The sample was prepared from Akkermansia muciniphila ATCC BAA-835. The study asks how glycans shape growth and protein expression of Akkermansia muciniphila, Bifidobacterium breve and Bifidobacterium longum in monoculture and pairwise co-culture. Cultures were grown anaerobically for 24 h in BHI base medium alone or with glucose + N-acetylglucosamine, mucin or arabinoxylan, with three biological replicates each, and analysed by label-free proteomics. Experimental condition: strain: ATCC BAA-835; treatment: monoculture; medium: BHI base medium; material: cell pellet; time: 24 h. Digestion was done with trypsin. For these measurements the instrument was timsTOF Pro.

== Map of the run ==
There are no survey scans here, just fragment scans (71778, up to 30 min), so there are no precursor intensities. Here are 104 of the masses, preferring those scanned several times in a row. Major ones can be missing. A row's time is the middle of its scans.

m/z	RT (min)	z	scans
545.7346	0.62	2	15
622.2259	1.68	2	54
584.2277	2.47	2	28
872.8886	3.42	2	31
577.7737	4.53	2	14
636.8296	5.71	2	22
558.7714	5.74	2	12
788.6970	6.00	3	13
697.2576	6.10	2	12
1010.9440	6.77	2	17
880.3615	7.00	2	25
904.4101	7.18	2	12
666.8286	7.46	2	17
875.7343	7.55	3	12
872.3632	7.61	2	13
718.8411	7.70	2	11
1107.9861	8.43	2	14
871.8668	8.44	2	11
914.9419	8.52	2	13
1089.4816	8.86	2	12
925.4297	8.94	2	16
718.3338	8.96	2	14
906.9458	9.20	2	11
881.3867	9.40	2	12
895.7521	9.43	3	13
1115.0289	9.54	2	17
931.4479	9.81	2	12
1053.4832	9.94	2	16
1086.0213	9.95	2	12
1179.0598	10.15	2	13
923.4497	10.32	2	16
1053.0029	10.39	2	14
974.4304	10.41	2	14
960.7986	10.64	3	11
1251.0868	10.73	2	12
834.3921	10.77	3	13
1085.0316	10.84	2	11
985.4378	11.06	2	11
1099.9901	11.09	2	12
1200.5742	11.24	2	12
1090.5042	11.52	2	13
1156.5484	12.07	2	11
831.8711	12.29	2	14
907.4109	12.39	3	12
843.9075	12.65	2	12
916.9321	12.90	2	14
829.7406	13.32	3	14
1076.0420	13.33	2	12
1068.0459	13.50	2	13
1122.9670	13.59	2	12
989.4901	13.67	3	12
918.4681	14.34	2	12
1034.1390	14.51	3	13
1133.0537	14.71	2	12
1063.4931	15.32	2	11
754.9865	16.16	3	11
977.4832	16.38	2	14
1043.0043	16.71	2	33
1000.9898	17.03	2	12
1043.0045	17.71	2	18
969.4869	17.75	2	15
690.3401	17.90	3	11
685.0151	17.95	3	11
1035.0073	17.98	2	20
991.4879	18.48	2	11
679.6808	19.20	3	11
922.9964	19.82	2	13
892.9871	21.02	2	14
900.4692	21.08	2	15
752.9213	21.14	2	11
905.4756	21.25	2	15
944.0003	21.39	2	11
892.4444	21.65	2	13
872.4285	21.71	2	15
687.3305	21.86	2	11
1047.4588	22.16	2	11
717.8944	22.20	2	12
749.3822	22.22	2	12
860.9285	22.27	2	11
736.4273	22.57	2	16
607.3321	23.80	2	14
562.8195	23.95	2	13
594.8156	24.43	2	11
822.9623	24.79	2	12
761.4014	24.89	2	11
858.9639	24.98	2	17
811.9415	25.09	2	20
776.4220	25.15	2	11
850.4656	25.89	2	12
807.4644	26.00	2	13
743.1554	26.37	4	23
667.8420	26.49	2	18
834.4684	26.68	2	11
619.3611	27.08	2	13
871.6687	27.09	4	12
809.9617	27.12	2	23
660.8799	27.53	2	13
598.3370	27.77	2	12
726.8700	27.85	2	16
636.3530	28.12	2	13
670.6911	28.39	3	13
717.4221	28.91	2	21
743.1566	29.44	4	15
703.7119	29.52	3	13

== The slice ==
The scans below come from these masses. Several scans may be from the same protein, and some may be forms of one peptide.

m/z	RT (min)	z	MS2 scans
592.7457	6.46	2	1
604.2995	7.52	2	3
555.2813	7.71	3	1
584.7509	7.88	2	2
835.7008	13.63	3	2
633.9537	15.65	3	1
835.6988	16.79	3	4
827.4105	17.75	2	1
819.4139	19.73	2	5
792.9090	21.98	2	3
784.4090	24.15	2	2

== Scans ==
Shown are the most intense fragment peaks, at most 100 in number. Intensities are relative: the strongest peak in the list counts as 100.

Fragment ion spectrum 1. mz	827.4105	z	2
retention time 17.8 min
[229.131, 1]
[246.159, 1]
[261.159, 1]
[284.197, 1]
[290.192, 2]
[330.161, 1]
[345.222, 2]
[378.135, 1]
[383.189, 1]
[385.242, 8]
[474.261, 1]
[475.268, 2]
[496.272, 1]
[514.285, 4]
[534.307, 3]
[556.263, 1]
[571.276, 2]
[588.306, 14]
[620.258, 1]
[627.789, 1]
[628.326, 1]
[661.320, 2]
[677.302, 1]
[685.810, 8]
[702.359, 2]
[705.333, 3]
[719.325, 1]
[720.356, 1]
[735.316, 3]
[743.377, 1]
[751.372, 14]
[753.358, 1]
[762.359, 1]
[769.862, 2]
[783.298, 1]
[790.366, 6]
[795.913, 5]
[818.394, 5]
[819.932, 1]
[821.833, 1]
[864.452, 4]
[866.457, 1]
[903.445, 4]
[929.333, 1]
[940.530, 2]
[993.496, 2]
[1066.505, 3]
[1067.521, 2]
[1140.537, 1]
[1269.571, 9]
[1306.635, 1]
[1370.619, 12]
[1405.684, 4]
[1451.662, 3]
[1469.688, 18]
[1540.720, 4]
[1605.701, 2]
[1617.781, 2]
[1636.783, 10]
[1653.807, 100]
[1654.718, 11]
Interpreted peaks:
  229.13 y2-NH3+
  246.16 y2+
  284.20 b3+
  345.22 y3+
  385.24 b4+
  474.26 y4+
  496.27 b5-H2O+
  514.29 b5+
  571.28 y5-NH3+
  588.31 y5+
  661.32 b6+
  677.30 y11-NH3++
  685.81 y11++
  751.37 y6+
  762.36 y13-NH3++
  790.37 b7+
  818.39 parent-H2O++
  864.45 y7+
  903.45 b8+
  993.50 y8+
  1066.51 b9+
  1140.54 y9+
  1269.57 y10+
  1370.62 y11+
  1405.68 y12-CH4SO+
  1451.66 y12-H2O+
  1469.69 y12+
  1540.72 y13+
  1653.81 parent+
Best hit: IAVTEM(+15.99)ELYNEVAR
Probability correct: 0.99
Other contenders: none in contention
Protein: Trigger factor (tig, B2UQZ3)

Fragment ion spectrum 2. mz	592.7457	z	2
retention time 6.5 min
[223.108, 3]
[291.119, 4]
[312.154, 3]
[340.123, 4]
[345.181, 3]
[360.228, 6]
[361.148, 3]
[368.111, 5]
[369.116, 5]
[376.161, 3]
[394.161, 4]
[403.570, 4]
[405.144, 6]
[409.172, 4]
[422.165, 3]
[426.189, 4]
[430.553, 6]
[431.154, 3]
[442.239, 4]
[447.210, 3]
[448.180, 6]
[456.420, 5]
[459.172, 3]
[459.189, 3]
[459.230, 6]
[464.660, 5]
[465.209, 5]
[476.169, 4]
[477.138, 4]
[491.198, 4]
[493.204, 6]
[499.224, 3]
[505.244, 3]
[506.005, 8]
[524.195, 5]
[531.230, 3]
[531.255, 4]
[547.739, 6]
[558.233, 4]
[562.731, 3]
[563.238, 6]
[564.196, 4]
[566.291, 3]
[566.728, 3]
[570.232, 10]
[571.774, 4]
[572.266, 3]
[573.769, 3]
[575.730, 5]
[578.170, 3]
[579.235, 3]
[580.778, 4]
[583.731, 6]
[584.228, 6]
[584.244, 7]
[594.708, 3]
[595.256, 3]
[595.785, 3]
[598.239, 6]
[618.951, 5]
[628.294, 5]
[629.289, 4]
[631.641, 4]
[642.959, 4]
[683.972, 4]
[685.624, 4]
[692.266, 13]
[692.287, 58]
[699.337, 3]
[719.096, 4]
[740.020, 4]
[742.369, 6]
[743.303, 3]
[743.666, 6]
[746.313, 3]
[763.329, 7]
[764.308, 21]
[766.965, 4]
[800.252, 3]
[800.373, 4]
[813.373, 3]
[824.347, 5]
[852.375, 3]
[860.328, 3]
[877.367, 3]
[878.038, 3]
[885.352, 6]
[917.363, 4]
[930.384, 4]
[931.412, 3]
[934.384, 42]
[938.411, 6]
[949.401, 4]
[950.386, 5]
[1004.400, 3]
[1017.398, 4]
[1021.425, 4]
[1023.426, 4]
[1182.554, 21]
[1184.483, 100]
Interpreted peaks:
  223.11 a2+
  405.14 b4-NH3+
  409.17 y3+
  422.17 b4+
  431.15 internal PADM(+15.99)
  459.19 y9-NH3++
  465.21 a5+
  476.17 b5-NH3+
  493.20 b5+
  524.20 y4+
  583.73 parent-H2O++
  584.23 parent-NH3++
  628.29 y6-CH4SO+
  692.29 y6+
  746.31 y7-NH3+
  763.33 y7+
  813.37 y8-CH4SO+
  860.33 y8-NH3+
  877.37 y8+
  917.36 y9-NH3+
  934.38 y9+
  1004.40 y10-NH3+
  1021.43 y10+
  1184.48 parent+
Best hit: YSGNAPADM(+15.99)DK
Probability correct: 0.99
Other contenders: none in contention
Protein: Trigger factor (tig, B2UQZ3)

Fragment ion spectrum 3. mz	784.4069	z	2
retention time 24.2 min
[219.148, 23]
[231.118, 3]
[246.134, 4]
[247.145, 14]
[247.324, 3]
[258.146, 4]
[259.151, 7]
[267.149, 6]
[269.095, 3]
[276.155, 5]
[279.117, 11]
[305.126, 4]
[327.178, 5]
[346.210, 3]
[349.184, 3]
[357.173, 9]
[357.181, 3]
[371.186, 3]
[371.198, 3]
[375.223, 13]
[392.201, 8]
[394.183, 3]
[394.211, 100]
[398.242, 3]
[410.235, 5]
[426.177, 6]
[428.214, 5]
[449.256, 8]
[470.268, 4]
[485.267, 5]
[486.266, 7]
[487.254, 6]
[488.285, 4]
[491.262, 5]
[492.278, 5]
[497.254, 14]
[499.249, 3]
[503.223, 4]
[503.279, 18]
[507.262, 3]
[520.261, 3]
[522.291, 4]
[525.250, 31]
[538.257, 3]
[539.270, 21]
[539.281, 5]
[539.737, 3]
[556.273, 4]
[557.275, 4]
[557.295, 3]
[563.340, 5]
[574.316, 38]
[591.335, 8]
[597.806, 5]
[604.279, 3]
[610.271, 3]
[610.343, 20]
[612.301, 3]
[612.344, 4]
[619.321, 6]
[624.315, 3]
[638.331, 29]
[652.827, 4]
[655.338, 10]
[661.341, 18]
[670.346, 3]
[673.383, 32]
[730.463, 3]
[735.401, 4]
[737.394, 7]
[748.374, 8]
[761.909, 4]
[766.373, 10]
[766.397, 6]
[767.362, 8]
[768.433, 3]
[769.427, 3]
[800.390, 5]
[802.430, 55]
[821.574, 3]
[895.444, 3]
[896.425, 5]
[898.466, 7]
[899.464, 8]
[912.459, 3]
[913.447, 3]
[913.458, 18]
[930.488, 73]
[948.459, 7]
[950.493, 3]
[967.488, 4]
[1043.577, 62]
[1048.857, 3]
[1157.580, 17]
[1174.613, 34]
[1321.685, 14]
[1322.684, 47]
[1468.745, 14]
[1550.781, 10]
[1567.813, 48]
Interpreted peaks:
  219.15 a2+
  247.15 b2+
  258.15 y2-H2O+
  276.16 y2+
  279.12 internal FM
  375.22 y3+
  392.20 internal FML
  394.21 b3+
  398.24 internal VAQV
  428.21 internal QEVA
  485.27 y4-H2O+
  497.25 a4+
  503.28 y4+
  520.26 internal FMLQ
  522.29 y9++
  525.25 b4+
  539.27 internal FFML
  557.30 y5-NH3+
  574.32 y5+
  610.34 a5+
  638.33 b5+
  652.83 y11-NH3++
  661.34 y11++
  673.38 y6+
  748.37 b6-H2O+
  766.40 b6+
  802.43 y7+
  895.44 b7+
  913.46 y8-NH3+
  930.49 y8+
  1043.58 y9+
  1157.58 y10-NH3+
  1174.61 y10+
  1321.69 y11+
  1468.75 y12+
  1567.81 parent+
Best hit: VFFMLQEVAQVEK
Probability correct: 0.90
Other contenders: none in contention
Protein: Trigger factor (tig, B2UQZ3)

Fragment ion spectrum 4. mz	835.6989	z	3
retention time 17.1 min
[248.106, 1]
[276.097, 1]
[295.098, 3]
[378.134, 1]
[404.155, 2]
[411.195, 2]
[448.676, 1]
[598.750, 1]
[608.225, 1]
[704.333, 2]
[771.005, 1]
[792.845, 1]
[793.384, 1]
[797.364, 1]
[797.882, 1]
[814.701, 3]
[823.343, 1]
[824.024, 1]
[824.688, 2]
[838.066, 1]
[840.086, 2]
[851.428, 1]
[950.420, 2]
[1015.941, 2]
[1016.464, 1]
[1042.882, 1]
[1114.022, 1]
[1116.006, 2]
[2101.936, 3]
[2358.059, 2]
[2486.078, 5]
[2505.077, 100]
Interpreted peaks:
  248.11 a2+
  276.10 b2+
  404.16 b3+
  411.20 b4-CH4SO+
  704.33 y12++
  950.42 y17++
  1015.94 y18++
  2101.94 y19+
  2358.06 y21+
Best hit: M(+15.99)QQAMYSGNAPADMDKFVEEAR
Probability correct: 0.90
Other contenders: none in contention
Protein: Trigger factor (tig, B2UQZ3)

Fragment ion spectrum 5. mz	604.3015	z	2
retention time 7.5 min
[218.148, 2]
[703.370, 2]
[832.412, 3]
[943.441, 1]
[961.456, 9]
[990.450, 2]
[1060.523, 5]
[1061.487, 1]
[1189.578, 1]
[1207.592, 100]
Interpreted peaks:
  218.15 y2+
  703.37 y6+
  832.41 y7+
  943.44 y8-H2O+
  961.46 y8+
  990.45 b8+
  1060.52 y9+
  1061.49 b9+
  1207.59 parent+
Best hit: FVEEAREEAK
Probability correct: 0.99
Other contenders: none in contention
Protein: Trigger factor (tig, B2UQZ3)

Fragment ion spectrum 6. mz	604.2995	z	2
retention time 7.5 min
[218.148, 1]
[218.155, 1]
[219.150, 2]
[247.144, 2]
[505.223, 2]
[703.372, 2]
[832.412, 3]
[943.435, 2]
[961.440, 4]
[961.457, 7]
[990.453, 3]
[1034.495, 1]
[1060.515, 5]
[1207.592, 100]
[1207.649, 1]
Same precursor as scan 5 and at about the same time. The peaks in common include that scan's b8+, y2+, y6+, y7+, y8+ and y9+.
Interpreted peaks:
  218.15 y2+
  219.15 a2+
  247.14 b2+
  505.22 b4+
  703.37 y6+
  832.41 y7+
  943.44 y8-H2O+
  961.46 y8+
  990.45 b8+
  1060.52 y9+
  1207.59 parent+
Best hit: FVEEAREEAK
Probability correct: 0.99
Other contenders: none in contention
Protein: Trigger factor (tig, B2UQZ3)

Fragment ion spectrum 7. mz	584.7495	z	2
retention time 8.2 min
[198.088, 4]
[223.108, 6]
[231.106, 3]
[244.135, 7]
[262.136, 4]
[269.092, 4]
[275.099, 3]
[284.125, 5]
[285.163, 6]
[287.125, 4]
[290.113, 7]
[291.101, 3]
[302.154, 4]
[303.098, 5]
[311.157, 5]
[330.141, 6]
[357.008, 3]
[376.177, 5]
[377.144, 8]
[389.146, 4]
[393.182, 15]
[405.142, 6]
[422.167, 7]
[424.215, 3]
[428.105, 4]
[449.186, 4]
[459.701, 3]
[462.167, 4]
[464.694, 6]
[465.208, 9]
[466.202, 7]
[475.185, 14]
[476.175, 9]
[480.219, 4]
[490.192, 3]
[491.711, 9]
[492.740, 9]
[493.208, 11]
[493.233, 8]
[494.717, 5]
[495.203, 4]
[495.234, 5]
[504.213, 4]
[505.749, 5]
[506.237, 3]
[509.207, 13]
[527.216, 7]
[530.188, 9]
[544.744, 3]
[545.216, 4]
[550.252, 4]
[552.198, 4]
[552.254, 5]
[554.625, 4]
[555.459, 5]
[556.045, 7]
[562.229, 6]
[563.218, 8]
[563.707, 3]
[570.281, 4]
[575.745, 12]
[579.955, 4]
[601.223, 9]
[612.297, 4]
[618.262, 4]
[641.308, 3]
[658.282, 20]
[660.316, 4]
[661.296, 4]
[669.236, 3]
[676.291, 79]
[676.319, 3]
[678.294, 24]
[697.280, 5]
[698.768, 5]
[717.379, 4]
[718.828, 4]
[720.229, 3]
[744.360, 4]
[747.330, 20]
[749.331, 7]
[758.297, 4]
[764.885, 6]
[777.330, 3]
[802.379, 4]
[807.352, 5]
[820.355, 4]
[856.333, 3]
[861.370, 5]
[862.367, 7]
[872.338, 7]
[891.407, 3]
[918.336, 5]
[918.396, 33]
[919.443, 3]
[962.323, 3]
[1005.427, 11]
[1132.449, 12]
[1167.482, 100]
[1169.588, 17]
Compared with scan 2, the neutral mass is about 15.99 Da lighter. Shared peaks include scan 2's b4+ and b5+. Shifted by that mass: scan 2's y3+ to 393.18, y6+ to 676.29, y7+ to 747.33, y8+ to 861.37, y9+ to 918.40.
Interpreted peaks:
  223.11 a2+
  262.14 y2+
  284.13 internal PAD
  290.11 b3-H2O+
  330.14 y6-NH3++
  393.18 y3+
  405.14 b4-NH3+
  422.17 b4+
  459.70 y9++
  465.21 a5+
  475.19 b5-H2O+
  476.18 b5-NH3+
  490.19 y4-H2O+
  493.21 b5+
  530.19 internal PADMD
  562.23 y5-NH3+
  575.75 parent-H2O++
  658.28 y6-H2O+
  661.30 b7+
  676.29 y6+
  747.33 y7+
  758.30 b8-H2O+
  861.37 y8+
  918.40 y9+
  1005.43 y10+
Best hit: YSGNAPADMDK
Probability correct: 0.99
Other contenders: none in contention
Protein: Trigger factor (tig, B2UQZ3)

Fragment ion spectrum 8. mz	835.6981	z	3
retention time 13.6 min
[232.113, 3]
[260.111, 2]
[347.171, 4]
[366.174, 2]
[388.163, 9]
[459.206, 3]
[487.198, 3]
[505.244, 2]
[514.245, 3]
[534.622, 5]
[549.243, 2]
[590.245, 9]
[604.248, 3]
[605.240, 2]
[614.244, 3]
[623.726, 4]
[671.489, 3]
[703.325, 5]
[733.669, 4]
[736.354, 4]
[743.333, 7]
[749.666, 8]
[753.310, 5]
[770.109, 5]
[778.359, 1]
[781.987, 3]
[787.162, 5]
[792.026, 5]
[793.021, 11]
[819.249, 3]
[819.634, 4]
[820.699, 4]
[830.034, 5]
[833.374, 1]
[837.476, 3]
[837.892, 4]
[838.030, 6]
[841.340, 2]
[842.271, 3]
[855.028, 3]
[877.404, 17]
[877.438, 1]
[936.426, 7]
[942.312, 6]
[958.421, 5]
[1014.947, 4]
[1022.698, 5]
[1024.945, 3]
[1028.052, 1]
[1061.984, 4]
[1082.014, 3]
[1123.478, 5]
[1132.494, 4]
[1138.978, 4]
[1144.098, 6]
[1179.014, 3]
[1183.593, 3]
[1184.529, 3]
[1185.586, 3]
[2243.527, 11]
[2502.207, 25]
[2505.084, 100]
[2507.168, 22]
Interpreted peaks:
  232.11 a2+
  260.11 b2+
  388.16 b3+
  459.21 b4+
  590.25 b5+
  703.33 y12-H2O++
  753.31 b6+
  830.03 parent-NH3+++
  833.37 y15++
  958.42 y17++
  1014.95 y18-H2O++
  1123.48 y20++
  1179.01 y21-NH3++
  2505.08 parent+
Best hit: MQQAMYSGNAPADM(+15.99)DKFVEEAR
Probability correct: 0.90
Other contenders: none in contention
Protein: Trigger factor (tig, B2UQZ3)

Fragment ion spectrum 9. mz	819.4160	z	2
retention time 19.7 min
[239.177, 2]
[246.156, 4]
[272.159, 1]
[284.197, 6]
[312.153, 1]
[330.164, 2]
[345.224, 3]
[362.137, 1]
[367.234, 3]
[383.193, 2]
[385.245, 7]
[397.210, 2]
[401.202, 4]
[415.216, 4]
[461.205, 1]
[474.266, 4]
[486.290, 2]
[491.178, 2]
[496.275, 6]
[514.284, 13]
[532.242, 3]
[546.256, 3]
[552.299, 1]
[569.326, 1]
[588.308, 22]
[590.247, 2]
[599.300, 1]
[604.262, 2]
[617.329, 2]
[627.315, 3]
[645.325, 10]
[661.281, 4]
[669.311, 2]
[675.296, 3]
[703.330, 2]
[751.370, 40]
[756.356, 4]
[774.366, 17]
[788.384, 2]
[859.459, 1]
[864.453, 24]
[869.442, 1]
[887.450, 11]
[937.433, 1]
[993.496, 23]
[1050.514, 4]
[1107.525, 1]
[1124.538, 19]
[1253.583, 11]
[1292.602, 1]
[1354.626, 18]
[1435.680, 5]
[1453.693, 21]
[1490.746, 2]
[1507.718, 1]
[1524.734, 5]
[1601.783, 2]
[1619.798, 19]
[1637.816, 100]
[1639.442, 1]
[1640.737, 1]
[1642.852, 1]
Relative to scan 1, this peptide measures about 15.99 Da lighter. Recurring here: scan 1's b5+, y2+, y3+, y4+, y5+, y6+, y7+ and y8+. Shifted by that mass: that scan's b6+ to 645.33, b7+ to 774.37, b8+ to 887.45, b9+ to 1050.51, y9+ to 1124.54.
Interpreted peaks:
  246.16 y2+
  272.16 internal AVT
  284.20 b3+
  312.15 internal VTE-H2O
  330.16 internal VTE
  345.22 y3+
  362.14 internal TEM
  367.23 b4-H2O+
  385.25 b4+
  401.20 internal AVTE
  461.21 internal VTEM
  474.27 y4+
  486.29 a5+
  491.18 internal TEME
  496.28 b5-H2O+
  514.28 b5+
  588.31 y5+
  617.33 a6+
  627.32 b6-H2O+
  645.33 b6+
  751.37 y6+
  756.36 b7-H2O+
  774.37 b7+
  859.46 a8+
  864.45 y7+
  869.44 b8-H2O+
  887.45 b8+
  993.50 y8+
  1050.51 b9+
  1124.54 y9+
  1253.58 y10+
  1354.63 y11+
  1435.68 y12-H2O+
  1453.69 y12+
  1507.72 y13-NH3+
  1524.73 y13+
  1637.82 parent+
Best hit: IAVTEMELYNEVAR
Probability correct: 0.99
Other contenders: none in contention
Protein: Trigger factor (tig, B2UQZ3)

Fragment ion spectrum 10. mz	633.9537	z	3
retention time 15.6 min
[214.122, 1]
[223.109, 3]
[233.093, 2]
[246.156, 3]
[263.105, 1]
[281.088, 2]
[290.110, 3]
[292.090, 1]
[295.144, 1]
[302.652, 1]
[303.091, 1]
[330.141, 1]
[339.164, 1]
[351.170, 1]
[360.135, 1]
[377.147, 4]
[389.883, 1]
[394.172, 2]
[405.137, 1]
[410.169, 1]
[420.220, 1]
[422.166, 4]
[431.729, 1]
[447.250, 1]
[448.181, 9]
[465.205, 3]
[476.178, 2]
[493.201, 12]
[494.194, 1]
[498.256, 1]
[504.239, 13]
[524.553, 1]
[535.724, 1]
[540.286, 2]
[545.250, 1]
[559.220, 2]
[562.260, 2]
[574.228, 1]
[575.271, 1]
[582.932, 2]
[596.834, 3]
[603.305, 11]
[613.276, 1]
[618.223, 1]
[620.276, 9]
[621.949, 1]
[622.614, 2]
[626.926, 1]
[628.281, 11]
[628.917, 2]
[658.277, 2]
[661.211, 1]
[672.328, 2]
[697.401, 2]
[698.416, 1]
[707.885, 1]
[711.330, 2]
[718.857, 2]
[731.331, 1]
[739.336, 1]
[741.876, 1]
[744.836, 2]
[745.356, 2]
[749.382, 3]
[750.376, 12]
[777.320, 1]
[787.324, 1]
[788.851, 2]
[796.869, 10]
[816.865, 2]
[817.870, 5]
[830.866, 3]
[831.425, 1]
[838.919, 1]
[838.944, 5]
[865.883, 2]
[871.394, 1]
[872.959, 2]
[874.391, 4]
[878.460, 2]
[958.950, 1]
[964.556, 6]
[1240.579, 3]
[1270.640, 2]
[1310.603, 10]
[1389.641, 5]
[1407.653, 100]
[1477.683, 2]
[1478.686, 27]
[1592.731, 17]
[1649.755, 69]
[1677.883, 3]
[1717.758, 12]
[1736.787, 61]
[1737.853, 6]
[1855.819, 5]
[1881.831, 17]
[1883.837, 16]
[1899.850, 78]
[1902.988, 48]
Against scan 7, this peptide measures about 731.35 Da heavier. Recurring here: that scan's b4+ and b5+. Moved by the same mass: scan 7's y6+ to 1407.65 (y12+ here), y7+ to 1478.69 (y13+ here), y8+ to 1592.73 (y14+ here), y9+ to 1649.76 (y15+ here), y10+ to 1736.79 (y16+ here).
Interpreted peaks:
  223.11 a2+
  233.09 b2-H2O+
  246.16 y2+
  290.11 b3-H2O+
  330.14 internal SGNA
  394.17 a4+
  405.14 b4-NH3+
  422.17 b4+
  465.21 a5+
  476.18 b5-NH3+
  493.20 b5+
  504.24 y4+
  603.31 y5+
  628.28 parent-NH3+++
  731.33 y13-NH3++
  750.38 y6+
  796.87 y14++
  816.87 y15-NH3++
  878.46 y7+
  1310.60 y11+
  1389.64 y12-H2O+
  1407.65 y12+
  1478.69 y13+
  1592.73 y14+
  1649.76 y15+
  1736.79 y16+
  1899.85 parent+
Best hit: YSGNAPADMDKFVEEAR
Probability correct: 0.99
Other contenders: none in contention
Protein: Trigger factor (tig, B2UQZ3)

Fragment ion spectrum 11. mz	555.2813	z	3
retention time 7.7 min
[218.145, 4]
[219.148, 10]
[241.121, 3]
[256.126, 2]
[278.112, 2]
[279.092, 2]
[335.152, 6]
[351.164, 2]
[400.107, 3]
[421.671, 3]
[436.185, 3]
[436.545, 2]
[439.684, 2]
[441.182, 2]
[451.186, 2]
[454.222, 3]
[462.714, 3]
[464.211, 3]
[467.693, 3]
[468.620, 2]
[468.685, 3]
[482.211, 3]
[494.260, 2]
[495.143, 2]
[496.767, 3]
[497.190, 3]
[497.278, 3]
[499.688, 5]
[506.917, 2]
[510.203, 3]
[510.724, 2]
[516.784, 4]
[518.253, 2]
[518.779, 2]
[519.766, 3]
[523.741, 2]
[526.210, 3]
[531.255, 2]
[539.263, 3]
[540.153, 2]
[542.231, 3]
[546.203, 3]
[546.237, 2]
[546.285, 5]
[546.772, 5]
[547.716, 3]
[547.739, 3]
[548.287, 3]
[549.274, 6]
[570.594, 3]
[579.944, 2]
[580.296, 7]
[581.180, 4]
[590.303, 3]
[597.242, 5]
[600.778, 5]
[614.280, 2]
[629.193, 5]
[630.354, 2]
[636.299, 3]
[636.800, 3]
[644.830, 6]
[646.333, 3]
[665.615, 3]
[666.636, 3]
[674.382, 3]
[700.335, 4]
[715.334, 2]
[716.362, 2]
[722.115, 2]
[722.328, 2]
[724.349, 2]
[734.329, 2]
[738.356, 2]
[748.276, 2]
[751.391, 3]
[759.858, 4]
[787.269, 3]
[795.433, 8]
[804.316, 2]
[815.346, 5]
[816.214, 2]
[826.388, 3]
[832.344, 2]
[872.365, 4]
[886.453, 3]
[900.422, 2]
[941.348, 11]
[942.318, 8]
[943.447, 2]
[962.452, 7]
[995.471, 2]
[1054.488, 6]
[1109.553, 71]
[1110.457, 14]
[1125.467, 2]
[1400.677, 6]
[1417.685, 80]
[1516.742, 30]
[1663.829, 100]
Relative to scan 5, the neutral mass is about 456.23 Da heavier. Moved by the same mass: scan 5's y2+ to 674.38 (y6+ here), y8+ to 1417.69 (y12+ here), y9+ to 1516.74 (y13+ here).
Interpreted peaks:
  219.15 a2+
  531.26 b9++
  549.27 parent-H2O+++
  580.30 y10++
  644.83 y11++
  674.38 y6+
  700.34 y12-H2O++
  715.33 b6-NH3+
  1400.68 y12-NH3+
  1417.69 y12+
  1516.74 y13+
  1663.83 parent+
Best hit: FVEEAREEAKQEAK
Probability correct: 0.90
Other contenders: none in contention
Protein: Trigger factor (tig, B2UQZ3)

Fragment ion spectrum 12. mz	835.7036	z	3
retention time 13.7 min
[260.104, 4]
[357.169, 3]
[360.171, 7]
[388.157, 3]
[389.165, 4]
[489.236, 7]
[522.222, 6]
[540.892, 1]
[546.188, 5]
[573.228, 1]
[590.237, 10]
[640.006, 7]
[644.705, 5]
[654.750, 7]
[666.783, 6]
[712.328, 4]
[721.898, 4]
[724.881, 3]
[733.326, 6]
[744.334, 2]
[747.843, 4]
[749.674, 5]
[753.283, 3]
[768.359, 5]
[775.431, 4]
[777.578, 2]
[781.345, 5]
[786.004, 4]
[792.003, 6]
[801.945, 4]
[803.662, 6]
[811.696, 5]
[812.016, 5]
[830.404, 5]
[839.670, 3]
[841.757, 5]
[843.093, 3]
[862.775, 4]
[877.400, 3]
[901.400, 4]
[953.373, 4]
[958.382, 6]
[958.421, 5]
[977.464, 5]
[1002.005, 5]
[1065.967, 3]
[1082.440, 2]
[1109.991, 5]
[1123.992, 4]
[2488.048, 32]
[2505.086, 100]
The same precursor as scan 8 and at about the same time. The peaks in common include that scan's b2+, b3+, b5+ and y17++.
Interpreted peaks:
  260.10 b2+
  360.17 a3+
  388.16 b3+
  590.24 b5+
  712.33 y12++
  747.84 y13++
  958.42 y17++
  1065.97 b19++
  1082.44 b10+
Best hit: MQQAMYSGNAPADM(+15.99)DKFVEEAR
Probability correct: 0.90
Other contenders: none in contention
Protein: Trigger factor (tig, B2UQZ3)

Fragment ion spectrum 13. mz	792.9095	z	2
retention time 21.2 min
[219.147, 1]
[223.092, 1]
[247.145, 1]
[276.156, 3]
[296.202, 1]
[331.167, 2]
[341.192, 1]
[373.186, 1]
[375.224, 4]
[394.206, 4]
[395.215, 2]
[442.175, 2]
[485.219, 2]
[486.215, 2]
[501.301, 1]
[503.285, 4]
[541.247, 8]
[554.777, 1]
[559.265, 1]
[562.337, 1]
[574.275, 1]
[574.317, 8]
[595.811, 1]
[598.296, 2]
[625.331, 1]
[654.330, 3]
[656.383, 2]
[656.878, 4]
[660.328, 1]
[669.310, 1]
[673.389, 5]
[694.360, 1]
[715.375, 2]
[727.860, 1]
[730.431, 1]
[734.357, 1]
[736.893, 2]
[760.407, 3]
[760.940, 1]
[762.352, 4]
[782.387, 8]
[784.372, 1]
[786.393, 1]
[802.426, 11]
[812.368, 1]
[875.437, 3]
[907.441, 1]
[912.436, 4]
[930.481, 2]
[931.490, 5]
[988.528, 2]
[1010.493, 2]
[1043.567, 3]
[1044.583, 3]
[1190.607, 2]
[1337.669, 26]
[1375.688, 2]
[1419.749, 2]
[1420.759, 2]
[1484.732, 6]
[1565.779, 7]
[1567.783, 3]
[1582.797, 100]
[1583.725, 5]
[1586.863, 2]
Interpreted peaks:
  219.15 a2+
  247.15 b2+
  276.16 y2+
  375.22 y3+
  394.21 b3+
  442.18 internal FFM(+15.99)
  503.29 y4+
  541.25 b4+
  574.32 y5+
  595.81 y10++
  654.33 b5+
  660.33 y11-H2O++
  673.39 y6+
  734.36 y12-NH3++
  760.41 parent-CH4SO++
  782.39 b6+
  802.43 y7+
  930.48 y8+
  931.49 y8+ iso1
  1010.49 b8+
  1043.57 y9+
  1190.61 y10+
  1337.67 y11+
  1484.73 y12+
Best hit: VFFM(+15.99)LQEVAQVEK picked at isotope +1
Probability correct: 0.99
Other contenders: none in contention
Protein: Trigger factor (tig, B2UQZ3)

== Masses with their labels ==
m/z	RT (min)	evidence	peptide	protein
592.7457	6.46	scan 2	YSGNAPADM(+15.99)DK	tig
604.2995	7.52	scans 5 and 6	FVEEAREEAK	tig
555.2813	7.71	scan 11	FVEEAREEAKQEAK	tig
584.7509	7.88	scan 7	YSGNAPADMDK	tig
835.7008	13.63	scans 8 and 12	MQQAMYSGNAPADM(+15.99)DKFVEEAR	tig
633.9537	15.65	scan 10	YSGNAPADMDKFVEEAR	tig
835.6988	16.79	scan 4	M(+15.99)QQAMYSGNAPADMDKFVEEAR	tig
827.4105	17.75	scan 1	IAVTEM(+15.99)ELYNEVAR	tig
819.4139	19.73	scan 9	IAVTEMELYNEVAR	tig
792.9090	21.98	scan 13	VFFM(+15.99)LQEVAQVEK picked at isotope +1	tig
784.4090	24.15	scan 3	VFFMLQEVAQVEK	tig

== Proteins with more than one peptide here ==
- Scans 1, 2, 3, 4, 5, 6, 7, 8, 9, 10, 11, 12 and 13: 7 peptides of Trigger factor (tig, B2UQZ3). These scans cover residues 327-356 and 361-387 of its 436 residues.